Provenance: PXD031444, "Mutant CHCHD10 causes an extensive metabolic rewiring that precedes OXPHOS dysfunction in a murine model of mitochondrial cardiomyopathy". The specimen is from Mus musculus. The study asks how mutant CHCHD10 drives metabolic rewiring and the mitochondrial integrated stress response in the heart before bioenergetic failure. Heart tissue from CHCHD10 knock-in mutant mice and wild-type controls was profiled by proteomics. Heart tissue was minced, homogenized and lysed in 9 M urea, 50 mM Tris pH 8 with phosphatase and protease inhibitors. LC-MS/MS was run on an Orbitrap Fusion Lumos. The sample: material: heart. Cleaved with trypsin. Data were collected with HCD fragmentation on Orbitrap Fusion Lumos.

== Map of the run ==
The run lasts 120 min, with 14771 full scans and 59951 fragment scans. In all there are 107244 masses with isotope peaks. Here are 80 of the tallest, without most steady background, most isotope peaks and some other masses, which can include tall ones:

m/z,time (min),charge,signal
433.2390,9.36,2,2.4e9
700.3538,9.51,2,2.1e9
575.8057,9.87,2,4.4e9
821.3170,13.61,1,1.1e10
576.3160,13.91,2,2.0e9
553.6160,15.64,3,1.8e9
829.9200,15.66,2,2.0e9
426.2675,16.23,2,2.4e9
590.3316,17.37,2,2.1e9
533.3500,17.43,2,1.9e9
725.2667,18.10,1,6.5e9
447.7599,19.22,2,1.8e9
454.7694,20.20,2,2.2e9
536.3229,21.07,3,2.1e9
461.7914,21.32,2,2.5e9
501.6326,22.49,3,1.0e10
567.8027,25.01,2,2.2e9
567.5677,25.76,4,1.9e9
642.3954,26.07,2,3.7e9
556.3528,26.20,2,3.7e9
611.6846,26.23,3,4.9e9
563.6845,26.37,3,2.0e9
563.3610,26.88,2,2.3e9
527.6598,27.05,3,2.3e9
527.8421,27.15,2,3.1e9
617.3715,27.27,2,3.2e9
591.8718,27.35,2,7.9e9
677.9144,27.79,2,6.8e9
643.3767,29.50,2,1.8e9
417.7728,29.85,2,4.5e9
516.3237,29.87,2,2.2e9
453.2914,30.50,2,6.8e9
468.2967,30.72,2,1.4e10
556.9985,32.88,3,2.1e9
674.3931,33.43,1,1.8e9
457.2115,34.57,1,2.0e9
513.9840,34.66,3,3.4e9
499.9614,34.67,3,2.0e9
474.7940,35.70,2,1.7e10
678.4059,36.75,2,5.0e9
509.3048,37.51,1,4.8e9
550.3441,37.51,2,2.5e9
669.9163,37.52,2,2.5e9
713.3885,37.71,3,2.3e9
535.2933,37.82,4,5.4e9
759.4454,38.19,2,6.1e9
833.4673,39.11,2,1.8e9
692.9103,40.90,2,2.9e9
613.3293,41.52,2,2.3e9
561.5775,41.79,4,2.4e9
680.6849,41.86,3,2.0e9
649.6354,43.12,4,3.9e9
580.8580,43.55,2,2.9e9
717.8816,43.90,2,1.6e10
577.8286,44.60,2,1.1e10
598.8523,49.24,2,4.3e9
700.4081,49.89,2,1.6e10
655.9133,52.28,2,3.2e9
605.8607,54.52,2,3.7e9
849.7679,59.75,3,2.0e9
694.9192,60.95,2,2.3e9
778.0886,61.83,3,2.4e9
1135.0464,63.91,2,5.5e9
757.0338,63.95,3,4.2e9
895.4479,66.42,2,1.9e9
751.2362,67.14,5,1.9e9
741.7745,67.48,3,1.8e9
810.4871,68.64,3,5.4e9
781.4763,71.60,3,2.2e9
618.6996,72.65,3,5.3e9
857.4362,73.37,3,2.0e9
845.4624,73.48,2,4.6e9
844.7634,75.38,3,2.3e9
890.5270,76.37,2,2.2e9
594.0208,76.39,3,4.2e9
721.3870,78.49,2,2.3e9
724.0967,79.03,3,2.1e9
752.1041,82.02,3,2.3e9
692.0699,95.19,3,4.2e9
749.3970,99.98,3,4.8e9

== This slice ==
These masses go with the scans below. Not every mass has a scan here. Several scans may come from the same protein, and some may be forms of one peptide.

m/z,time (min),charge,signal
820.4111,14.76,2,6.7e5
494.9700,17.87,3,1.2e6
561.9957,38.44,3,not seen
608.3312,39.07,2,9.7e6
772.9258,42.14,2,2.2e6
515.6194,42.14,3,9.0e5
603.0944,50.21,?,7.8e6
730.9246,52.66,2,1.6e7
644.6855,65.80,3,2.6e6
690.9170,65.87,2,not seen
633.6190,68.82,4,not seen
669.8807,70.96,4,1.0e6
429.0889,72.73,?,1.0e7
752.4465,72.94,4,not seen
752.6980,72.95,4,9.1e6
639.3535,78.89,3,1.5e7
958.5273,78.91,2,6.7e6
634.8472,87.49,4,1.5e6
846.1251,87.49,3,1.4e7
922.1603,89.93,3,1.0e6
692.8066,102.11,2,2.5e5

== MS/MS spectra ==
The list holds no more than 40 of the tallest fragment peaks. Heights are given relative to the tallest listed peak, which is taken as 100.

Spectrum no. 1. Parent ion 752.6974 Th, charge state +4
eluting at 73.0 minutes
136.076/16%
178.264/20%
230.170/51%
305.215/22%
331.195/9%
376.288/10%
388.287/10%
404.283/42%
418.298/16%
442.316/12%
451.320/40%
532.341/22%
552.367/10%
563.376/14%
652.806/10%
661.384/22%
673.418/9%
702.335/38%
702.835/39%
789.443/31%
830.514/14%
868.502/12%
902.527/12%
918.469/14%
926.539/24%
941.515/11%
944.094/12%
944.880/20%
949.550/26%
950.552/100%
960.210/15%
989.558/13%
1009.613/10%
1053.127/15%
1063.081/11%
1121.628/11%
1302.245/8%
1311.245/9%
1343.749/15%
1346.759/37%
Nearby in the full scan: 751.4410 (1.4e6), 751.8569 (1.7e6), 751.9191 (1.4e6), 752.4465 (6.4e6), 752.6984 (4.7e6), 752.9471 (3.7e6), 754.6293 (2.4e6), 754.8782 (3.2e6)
Top hit: (tmtpro)-VQEQLSMAEK(tmtpro)ELEK(tmtpro)K(tmtpro) as its M+1 isotope, probability 0.99
From: Leucine zipper transcription factor-like protein 1 (Lztfl1, Q9JHQ5)
Interpreted peaks:
m/z 305.215: whole tag
m/z 376.288: a1
m/z 404.283: b1
m/z 442.316: y2(2+)
m/z 451.320: y1
m/z 532.341: b2
m/z 563.376: y4(2+)
m/z 661.384: b3
m/z 789.443: b4
m/z 868.502: y14(3+)
m/z 902.527: b5
m/z 941.515: b11(2+)
m/z 944.094: y8(2+)
m/z 989.558: b6
m/z 1009.613: y9(2+)
m/z 1053.127: y10(2+)
m/z 1302.245: y14(2+)

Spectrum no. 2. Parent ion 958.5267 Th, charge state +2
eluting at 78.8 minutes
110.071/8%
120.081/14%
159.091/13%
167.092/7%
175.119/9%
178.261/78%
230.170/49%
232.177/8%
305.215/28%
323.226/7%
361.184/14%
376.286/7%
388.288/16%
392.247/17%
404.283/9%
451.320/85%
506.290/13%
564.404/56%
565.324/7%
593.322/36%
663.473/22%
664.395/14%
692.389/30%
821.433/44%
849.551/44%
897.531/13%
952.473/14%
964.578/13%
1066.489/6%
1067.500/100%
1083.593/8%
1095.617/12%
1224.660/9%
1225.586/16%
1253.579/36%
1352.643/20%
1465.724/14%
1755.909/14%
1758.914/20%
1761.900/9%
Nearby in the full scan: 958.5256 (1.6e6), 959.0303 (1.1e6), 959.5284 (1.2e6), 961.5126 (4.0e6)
Top hit: (tmtpro)-SNSVEMDWVLK(tmtpro), probability 0.99
From: Heterogeneous nuclear ribonucleoprotein H2 (Hnrnph2, P70333)
Interpreted peaks:
m/z 159.091: Imm-W
m/z 305.215: whole tag
m/z 392.247: b1
m/z 451.320: y1
m/z 506.290: b2
m/z 564.404: y2
m/z 565.324: a3
m/z 593.322: b3
m/z 663.473: y3
m/z 664.395: a4
m/z 692.389: b4
m/z 821.433: b5
m/z 849.551: y4
m/z 952.473: b6
m/z 964.578: y5
m/z 1067.500: b7
m/z 1095.617: y6
m/z 1224.660: y7
m/z 1225.586: a8
m/z 1253.579: b8
m/z 1352.643: b9
m/z 1465.724: b10

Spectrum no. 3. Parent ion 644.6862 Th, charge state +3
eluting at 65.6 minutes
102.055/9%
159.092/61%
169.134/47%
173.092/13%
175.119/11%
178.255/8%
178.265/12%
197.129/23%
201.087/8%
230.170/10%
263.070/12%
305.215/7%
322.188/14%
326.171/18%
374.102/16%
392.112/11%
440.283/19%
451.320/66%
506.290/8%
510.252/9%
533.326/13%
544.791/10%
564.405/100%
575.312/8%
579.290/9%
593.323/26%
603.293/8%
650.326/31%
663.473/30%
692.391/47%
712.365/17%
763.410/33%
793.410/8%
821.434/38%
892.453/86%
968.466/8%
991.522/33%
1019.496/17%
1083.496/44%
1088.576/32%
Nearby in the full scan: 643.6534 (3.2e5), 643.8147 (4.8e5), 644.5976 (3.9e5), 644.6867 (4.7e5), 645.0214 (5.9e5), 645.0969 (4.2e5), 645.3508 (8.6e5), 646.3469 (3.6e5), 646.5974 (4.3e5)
Compared with scan 2, the neutral mass is about 16.00 Da heavier. Shared peaks include scan 2's b2, b3, b4, b5, y1, y2 and y3. Shifted by that mass: that scan's b6 to 968.466, b7 to 1083.496.
Top hit: (tmtpro)-SNSVEM(ox)DWVLK(tmtpro), probability 0.99
From: Heterogeneous nuclear ribonucleoprotein H2 (Hnrnph2, P70333)
Interpreted peaks:
m/z 102.055: Imm-E
m/z 159.092: Imm-W
m/z 263.070: int(M(ox)D)
m/z 305.215: whole tag
m/z 374.102: int(EM(ox)D-H2O)
m/z 392.112: int(EM(ox)D)
m/z 451.320: y1
m/z 506.290: b2
m/z 564.405: y2
m/z 575.312: b3-H2O
m/z 593.323: b3
m/z 663.473: y3
m/z 692.391: b4
m/z 821.434: b5
m/z 968.466: b6
m/z 1019.496: b7-CH4SO
m/z 1083.496: b7

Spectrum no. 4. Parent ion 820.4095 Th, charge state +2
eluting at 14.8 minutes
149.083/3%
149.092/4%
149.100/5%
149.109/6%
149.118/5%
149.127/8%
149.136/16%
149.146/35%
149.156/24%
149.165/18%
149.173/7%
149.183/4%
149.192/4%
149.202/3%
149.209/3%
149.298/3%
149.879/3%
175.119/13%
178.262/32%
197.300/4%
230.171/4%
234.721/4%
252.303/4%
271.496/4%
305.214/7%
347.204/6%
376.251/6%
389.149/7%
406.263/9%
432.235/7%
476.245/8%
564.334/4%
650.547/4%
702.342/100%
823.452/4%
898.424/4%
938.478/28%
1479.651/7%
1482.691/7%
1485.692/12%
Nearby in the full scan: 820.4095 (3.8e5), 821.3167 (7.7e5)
Top hit: (tmtpro)-TSAGTTDPEEATR, probability 0.99
From: Ensconsin (Map7, O88735)
Interpreted peaks:
m/z 175.119: y1
m/z 305.214: whole tag
m/z 347.204: y3
m/z 406.263: b1
m/z 476.245: y4
m/z 564.334: b3
m/z 702.342: y6
m/z 823.452: b6
m/z 938.478: b7

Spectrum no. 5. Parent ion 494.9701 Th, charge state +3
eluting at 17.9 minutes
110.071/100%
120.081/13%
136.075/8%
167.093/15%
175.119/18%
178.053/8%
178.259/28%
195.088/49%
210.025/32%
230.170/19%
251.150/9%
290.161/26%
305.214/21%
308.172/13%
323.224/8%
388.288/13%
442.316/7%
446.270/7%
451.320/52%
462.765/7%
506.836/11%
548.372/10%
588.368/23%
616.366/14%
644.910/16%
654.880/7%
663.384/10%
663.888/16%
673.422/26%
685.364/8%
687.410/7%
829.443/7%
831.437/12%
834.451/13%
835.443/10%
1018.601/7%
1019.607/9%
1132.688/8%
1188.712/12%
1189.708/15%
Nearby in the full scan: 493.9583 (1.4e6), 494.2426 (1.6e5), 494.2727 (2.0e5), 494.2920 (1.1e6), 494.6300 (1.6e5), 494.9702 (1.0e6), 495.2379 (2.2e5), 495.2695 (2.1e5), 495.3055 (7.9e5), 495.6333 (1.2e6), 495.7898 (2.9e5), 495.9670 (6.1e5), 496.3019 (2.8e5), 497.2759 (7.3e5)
Top hit: HGLYEK(tmtpro)K(tmtpro), probability 0.99
From: Small ribosomal subunit protein eS24 (Rps24, P62849)
Interpreted peaks:
m/z 110.071: Imm-H
m/z 136.075: Imm-Y
m/z 167.093: a2
m/z 195.088: b2
m/z 290.161: b3-H2O
m/z 305.214: whole tag
m/z 308.172: b3
m/z 442.316: y2(2+)
m/z 451.320: y1
m/z 506.836: y3(2+)
m/z 588.368: y4(2+)
m/z 644.910: y5(2+)
m/z 673.422: y6(2+)

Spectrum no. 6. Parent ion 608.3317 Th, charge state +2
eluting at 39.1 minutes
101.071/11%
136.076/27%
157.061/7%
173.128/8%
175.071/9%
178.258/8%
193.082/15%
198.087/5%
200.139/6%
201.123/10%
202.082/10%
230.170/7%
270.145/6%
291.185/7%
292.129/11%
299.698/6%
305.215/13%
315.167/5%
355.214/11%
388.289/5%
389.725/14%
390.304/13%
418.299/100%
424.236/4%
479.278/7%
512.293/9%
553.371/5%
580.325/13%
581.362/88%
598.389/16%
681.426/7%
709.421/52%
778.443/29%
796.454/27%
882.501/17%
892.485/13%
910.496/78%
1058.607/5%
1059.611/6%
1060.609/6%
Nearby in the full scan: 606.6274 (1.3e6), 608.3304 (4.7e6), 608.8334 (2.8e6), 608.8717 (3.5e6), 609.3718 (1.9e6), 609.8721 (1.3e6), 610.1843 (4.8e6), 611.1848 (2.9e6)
Top hit: (tmtpro)-IYQSNISS, probability 0.99
From: Secernin-3 (Scrn3, Q3TMH2)
Interpreted peaks:
m/z 101.071: Imm-Q
m/z 136.076: Imm-Y
m/z 173.128: int(IS-CO)
m/z 175.071: y2-H2O
m/z 193.082: y2
m/z 201.123: int(IS)
m/z 202.082: int(SN)
m/z 292.129: int(YQ)
m/z 305.215: whole tag
m/z 315.167: int(SNI)
m/z 390.304: a1
m/z 418.299: b1
m/z 553.371: a2
m/z 581.362: b2
m/z 681.426: a3
m/z 709.421: b3
m/z 778.443: b4-H2O
m/z 796.454: b4
m/z 882.501: a5
m/z 892.485: b5-H2O
m/z 910.496: b5

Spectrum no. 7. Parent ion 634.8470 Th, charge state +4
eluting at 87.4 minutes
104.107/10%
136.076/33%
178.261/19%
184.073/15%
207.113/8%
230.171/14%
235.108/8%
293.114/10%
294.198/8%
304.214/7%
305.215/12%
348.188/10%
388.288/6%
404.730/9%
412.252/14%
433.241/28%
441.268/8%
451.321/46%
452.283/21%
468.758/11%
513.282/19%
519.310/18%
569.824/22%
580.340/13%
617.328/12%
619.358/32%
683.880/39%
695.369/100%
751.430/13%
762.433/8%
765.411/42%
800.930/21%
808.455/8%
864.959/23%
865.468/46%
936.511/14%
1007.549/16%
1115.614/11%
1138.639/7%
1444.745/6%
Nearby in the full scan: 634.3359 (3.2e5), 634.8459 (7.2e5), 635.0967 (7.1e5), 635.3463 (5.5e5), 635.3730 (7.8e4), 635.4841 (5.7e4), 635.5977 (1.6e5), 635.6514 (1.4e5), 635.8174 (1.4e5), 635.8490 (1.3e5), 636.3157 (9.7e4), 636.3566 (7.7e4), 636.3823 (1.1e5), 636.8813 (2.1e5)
Top hit: (tmtpro)-FQDLGAAYEVLSDSEK(tmtpro)R, probability 0.99
From: DnaJ homolog subfamily B member 11 (Dnajb11, Q99KV1)
Interpreted peaks:
m/z 136.076: Imm-Y
m/z 207.113: int(AY-CO)
m/z 235.108: int(AY)
m/z 293.114: int(YE)
m/z 304.214: y2(2+)
m/z 305.215: whole tag
m/z 412.252: y4(2+)
m/z 452.283: b1
m/z 513.282: y6(2+)
m/z 569.824: y7(2+)
m/z 580.340: b2
m/z 619.358: y8(2+)
m/z 683.880: y9(2+)
m/z 695.369: b3
m/z 765.411: y10(2+)
m/z 800.930: y11(2+)
m/z 808.455: b4
m/z 864.959: y13(2+)
m/z 865.468: b5
m/z 936.511: b6
m/z 1007.549: b7
m/z 1138.639: y7

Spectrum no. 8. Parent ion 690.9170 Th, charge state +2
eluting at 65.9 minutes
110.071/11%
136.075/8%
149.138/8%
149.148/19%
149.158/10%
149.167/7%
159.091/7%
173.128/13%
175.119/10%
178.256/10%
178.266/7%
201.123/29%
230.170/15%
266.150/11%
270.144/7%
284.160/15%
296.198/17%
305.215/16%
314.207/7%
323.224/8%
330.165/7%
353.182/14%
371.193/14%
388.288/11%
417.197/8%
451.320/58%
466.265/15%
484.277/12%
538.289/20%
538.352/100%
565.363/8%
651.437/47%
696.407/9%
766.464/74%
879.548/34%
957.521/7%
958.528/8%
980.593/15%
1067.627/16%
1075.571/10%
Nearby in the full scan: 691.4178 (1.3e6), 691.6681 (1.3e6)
Top hit: ISLSTLDLSK(tmtpro), probability 0.99
From: Ubiquinone biosynthesis protein COQ4 homolog, mitochondrial (Coq4, Q8BGB8)
Interpreted peaks:
m/z 173.128: a2
m/z 201.123: b2
m/z 296.198: b3-H2O
m/z 305.215: whole tag
m/z 314.207: b3
m/z 330.165: int(TLD)
m/z 417.197: int(STLD)
m/z 451.320: y1
m/z 484.277: b5-H2O
m/z 538.352: y2
m/z 651.437: y3
m/z 766.464: y4
m/z 879.548: y5
m/z 980.593: y6
m/z 1067.627: y7

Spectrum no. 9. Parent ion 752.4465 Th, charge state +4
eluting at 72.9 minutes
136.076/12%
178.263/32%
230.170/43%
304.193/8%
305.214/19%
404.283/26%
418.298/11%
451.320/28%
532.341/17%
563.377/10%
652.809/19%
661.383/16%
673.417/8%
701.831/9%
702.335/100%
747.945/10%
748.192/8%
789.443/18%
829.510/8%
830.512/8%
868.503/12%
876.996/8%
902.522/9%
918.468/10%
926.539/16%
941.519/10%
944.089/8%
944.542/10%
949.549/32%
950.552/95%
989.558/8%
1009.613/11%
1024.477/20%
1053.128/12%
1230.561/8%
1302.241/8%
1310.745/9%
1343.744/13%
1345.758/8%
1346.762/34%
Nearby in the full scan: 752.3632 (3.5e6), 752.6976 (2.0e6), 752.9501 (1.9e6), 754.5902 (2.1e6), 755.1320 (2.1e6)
Top hit: (tmtpro)-VQEQLSMAEK(tmtpro)ELEK(tmtpro)K(tmtpro), probability 0.99
From: Leucine zipper transcription factor-like protein 1 (Lztfl1, Q9JHQ5)
Interpreted peaks:
m/z 305.214: whole tag
m/z 404.283: b1
m/z 451.320: y1
m/z 532.341: b2
m/z 563.377: y4(2+)
m/z 661.383: b3
m/z 747.945: parent-H2O(4+)
m/z 748.192: parent-NH3(4+)
m/z 789.443: b4
m/z 868.503: y14(3+)
m/z 876.996: b10(2+)
m/z 902.522: b5
m/z 941.519: b11(2+)
m/z 944.089: y8(2+)
m/z 989.558: b6
m/z 1009.613: y9(2+)
m/z 1053.128: y10(2+)
m/z 1302.241: y14(2+)

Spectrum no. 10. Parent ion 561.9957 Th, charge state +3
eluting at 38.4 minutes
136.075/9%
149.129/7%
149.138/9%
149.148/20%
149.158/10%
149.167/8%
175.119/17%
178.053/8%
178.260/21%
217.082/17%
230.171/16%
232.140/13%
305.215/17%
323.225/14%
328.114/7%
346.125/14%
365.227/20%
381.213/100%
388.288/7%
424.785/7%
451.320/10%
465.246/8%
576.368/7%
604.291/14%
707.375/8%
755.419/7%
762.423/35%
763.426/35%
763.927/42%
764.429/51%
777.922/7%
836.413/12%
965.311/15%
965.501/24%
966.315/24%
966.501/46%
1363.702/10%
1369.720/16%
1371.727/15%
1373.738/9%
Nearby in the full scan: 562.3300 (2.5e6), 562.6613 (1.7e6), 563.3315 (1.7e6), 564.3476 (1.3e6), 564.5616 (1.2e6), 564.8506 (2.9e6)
Top hit: (tmtpro)-C(cam)LEELQK(tmtpro)R, probability 0.90
From: Proteasome subunit beta type-2 (Psmb2, Q9R1P3)
Interpreted peaks:
m/z 175.119: y1
m/z 305.215: whole tag
m/z 424.785: y4(2+)
m/z 465.246: b1
m/z 707.375: b3
m/z 836.413: b4

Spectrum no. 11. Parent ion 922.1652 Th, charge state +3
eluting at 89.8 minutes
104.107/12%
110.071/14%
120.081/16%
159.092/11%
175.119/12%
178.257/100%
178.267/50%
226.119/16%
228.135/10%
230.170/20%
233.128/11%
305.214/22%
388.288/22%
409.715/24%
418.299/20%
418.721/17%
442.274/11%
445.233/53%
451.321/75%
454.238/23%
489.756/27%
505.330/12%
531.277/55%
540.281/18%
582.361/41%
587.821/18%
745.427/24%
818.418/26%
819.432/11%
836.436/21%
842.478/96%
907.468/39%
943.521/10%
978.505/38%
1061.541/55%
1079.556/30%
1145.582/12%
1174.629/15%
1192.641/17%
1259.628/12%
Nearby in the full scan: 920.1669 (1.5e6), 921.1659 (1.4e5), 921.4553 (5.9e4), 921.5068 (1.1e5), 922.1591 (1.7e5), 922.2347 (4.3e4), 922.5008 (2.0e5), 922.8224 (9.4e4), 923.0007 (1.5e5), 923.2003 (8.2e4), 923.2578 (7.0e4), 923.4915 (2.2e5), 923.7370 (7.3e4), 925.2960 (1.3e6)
Top hit: (tmtpro)-LSEDSAATLLSINSDTPYMK(tmtpro), probability 0.90
From: GATOR2 complex protein MIOS (Mios, Q8VE19)
Interpreted peaks:
m/z 228.135: int(IN)
m/z 305.214: whole tag
m/z 418.299: b1
m/z 451.321: y1
m/z 505.330: b2
m/z 582.361: y2
m/z 745.427: y3
m/z 818.418: b5-H2O
m/z 836.436: b5
m/z 842.478: y4
m/z 907.468: b6
m/z 943.521: y5
m/z 978.505: b7
m/z 1061.541: b8-H2O
m/z 1079.556: b8
m/z 1145.582: y7
m/z 1174.629: b9-H2O
m/z 1192.641: b9
m/z 1259.628: y8

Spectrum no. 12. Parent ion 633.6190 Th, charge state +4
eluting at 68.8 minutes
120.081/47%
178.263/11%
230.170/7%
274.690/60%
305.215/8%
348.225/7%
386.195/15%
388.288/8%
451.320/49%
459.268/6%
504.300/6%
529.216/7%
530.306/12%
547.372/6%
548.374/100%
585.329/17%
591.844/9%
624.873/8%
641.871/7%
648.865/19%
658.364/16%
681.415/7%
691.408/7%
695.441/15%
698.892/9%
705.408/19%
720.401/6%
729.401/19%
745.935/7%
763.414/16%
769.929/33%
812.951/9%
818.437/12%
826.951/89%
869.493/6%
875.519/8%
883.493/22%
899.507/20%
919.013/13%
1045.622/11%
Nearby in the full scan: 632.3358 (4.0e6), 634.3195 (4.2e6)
Top hit: VIDK(tmtpro)DGIHNLENIAFPK(tmtpro), probability 0.99
From: Proteasome subunit beta type-2 (Psmb2, Q9R1P3)
Interpreted peaks:
m/z 120.081: Imm-F
m/z 274.690: y2(2+)
m/z 305.215: whole tag
m/z 348.225: y3(2+)
m/z 451.320: y1
m/z 548.374: y2
m/z 591.844: b8(2+)
m/z 648.865: b9(2+)
m/z 695.441: y3
m/z 705.408: b10(2+)
m/z 769.929: b11(2+)
m/z 818.437: b12-NH3(2+)
m/z 826.951: b12(2+)
m/z 875.519: b5
m/z 883.493: b13(2+)
m/z 919.013: b14(2+)
m/z 1045.622: b7

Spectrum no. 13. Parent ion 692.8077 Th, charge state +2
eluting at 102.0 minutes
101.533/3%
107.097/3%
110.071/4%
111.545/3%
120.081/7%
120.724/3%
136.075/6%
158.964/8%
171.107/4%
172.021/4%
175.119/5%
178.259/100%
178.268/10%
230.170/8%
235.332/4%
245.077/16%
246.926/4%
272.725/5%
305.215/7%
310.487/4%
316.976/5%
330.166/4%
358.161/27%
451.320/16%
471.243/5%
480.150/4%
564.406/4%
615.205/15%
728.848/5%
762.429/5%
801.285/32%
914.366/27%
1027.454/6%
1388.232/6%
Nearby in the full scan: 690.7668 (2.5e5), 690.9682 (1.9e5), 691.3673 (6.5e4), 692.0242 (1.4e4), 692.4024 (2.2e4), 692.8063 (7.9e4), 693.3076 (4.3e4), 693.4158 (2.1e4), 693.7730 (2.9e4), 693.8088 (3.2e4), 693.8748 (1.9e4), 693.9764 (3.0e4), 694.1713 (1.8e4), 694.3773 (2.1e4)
Top hit: unknown

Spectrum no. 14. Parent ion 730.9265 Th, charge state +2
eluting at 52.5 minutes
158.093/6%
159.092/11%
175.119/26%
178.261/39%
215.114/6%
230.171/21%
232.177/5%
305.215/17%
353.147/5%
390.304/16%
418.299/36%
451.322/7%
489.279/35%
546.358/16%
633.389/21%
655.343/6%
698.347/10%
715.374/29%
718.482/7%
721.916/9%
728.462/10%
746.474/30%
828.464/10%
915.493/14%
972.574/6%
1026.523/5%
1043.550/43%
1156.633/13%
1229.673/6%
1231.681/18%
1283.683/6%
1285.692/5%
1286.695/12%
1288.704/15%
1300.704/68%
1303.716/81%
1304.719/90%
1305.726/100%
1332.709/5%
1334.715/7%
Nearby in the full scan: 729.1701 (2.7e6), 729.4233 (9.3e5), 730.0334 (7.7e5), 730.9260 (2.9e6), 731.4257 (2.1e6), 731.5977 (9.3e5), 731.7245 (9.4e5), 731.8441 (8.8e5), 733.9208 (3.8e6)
Top hit: (tmtpro)-LQSLPEGSLGR, probability 0.99
From: Ubiquinone biosynthesis protein COQ4 homolog, mitochondrial (Coq4, Q8BGB8)
Interpreted peaks:
m/z 158.093: y1-NH3
m/z 175.119: y1
m/z 215.114: y2-NH3
m/z 305.215: whole tag
m/z 390.304: a1
m/z 418.299: b1
m/z 489.279: y5
m/z 546.358: b2
m/z 633.389: b3
m/z 698.347: y7-NH3
m/z 715.374: y7
m/z 718.482: a4
m/z 721.916: parent-H2O(2+)
m/z 728.462: b4-H2O
m/z 746.474: b4
m/z 828.464: y8
m/z 915.493: y9
m/z 972.574: b6
m/z 1026.523: y10-NH3
m/z 1043.550: y10

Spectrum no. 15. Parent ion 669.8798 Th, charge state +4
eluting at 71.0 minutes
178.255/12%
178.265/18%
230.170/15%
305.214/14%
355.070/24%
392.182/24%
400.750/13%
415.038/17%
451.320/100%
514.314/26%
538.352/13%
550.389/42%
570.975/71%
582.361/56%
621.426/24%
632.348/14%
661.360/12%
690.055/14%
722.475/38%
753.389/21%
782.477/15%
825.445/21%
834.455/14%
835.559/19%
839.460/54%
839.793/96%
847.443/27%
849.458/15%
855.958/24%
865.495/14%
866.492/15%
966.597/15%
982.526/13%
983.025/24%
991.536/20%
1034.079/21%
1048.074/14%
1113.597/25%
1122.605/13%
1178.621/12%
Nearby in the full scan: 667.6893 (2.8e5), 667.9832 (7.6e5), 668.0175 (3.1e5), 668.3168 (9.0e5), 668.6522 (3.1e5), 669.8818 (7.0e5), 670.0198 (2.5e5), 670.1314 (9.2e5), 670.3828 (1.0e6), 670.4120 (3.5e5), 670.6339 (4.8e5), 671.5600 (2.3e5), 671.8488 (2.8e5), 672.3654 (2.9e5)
Top hit: (tmtpro)-RLPELNPAERDDLASIMK(tmtpro), probability 0.90
From: Galactose-1-phosphate uridylyltransferase (Galt, Q03249)
Interpreted peaks:
m/z 305.214: whole tag
m/z 400.750: b4(2+)
m/z 451.320: y1
m/z 514.314: b6(2+)
m/z 570.975: b12(3+)
m/z 582.361: y2
m/z 632.348: b14(3+)
m/z 661.360: b15(3+)
m/z 782.477: y4
m/z 825.445: y12(2+)
m/z 847.443: b12-NH3(2+)
m/z 855.958: b12(2+)
m/z 966.597: y6
m/z 982.526: b15-H2O(2+)
m/z 983.025: b15-NH3(2+)
m/z 991.536: b15(2+)
m/z 1048.074: b16(2+)
m/z 1113.597: b17(2+)

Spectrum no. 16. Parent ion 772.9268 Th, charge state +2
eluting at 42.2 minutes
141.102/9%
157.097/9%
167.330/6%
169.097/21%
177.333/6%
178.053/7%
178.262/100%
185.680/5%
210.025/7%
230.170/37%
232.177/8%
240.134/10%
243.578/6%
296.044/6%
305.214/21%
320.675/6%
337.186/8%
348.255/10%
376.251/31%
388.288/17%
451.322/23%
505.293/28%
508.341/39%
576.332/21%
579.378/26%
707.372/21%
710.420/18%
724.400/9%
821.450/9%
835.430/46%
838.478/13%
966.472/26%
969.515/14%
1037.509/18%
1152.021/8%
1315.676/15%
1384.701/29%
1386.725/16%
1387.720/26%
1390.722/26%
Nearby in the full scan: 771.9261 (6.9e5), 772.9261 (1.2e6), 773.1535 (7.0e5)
Top hit: (tmtpro)-AEAMQMAGK(tmtpro), probability 0.99
From: Dihydroxyacetone phosphate acyltransferase (Gnpat, P98192)
Interpreted peaks:
m/z 305.214: whole tag
m/z 348.255: a1
m/z 376.251: b1
m/z 451.322: y1
m/z 505.293: b2
m/z 508.341: y2
m/z 576.332: b3
m/z 579.378: y3
m/z 707.372: b4
m/z 710.420: y4
m/z 821.450: y5-NH3
m/z 835.430: b5
m/z 838.478: y5
m/z 966.472: b6
m/z 969.515: y6
m/z 1037.509: b7

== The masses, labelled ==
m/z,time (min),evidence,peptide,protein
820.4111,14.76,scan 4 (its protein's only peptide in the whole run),(tmtpro)-TSAGTTDPEEATR,Map7 (rests on one peptide)
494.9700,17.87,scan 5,HGLYEK(tmtpro)K(tmtpro),Rps24
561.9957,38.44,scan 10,(tmtpro)-C(cam)LEELQK(tmtpro)R,Psmb2
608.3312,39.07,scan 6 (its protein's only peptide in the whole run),(tmtpro)-IYQSNISS,Scrn3 (rests on one peptide)
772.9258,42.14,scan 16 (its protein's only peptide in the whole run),(tmtpro)-AEAMQMAGK(tmtpro),Gnpat (rests on one peptide)
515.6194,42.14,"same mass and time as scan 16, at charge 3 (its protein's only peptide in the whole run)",(tmtpro)-AEAMQMAGK(tmtpro),Gnpat (rests on one peptide)
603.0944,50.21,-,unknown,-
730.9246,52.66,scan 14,(tmtpro)-LQSLPEGSLGR,Coq4
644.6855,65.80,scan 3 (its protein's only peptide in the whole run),(tmtpro)-SNSVEM(ox)DWVLK(tmtpro),Hnrnph2 (rests on one peptide)
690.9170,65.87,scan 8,ISLSTLDLSK(tmtpro),Coq4
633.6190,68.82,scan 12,VIDK(tmtpro)DGIHNLENIAFPK(tmtpro),Psmb2
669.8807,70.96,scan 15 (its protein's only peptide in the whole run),(tmtpro)-RLPELNPAERDDLASIMK(tmtpro),Galt (rests on one peptide)
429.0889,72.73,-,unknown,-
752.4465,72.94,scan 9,(tmtpro)-VQEQLSMAEK(tmtpro)ELEK(tmtpro)K(tmtpro),Lztfl1
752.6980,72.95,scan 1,(tmtpro)-VQEQLSMAEK(tmtpro)ELEK(tmtpro)K(tmtpro) as its M+1 isotope,Lztfl1
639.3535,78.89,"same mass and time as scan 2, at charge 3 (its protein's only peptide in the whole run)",(tmtpro)-SNSVEMDWVLK(tmtpro),Hnrnph2 (rests on one peptide)
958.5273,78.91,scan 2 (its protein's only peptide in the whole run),(tmtpro)-SNSVEMDWVLK(tmtpro),Hnrnph2 (rests on one peptide)
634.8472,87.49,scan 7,(tmtpro)-FQDLGAAYEVLSDSEK(tmtpro)R,Dnajb11
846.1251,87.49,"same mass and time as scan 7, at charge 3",(tmtpro)-FQDLGAAYEVLSDSEK(tmtpro)R,Dnajb11
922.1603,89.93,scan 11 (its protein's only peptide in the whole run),(tmtpro)-LSEDSAATLLSINSDTPYMK(tmtpro),Mios (rests on one peptide)
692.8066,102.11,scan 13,unknown,-

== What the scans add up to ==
- Scans 8 and 14: 2 peptides of Ubiquinone biosynthesis protein COQ4 homolog, mitochondrial (Coq4, Q8BGB8). These scans cover residues 106-126 of its 266 residues.
- Scans 10 and 12: 2 peptides of Proteasome subunit beta type-2 (Psmb2, Q9R1P3). These scans cover residues 163-170 and 182-198 of its 201 residues.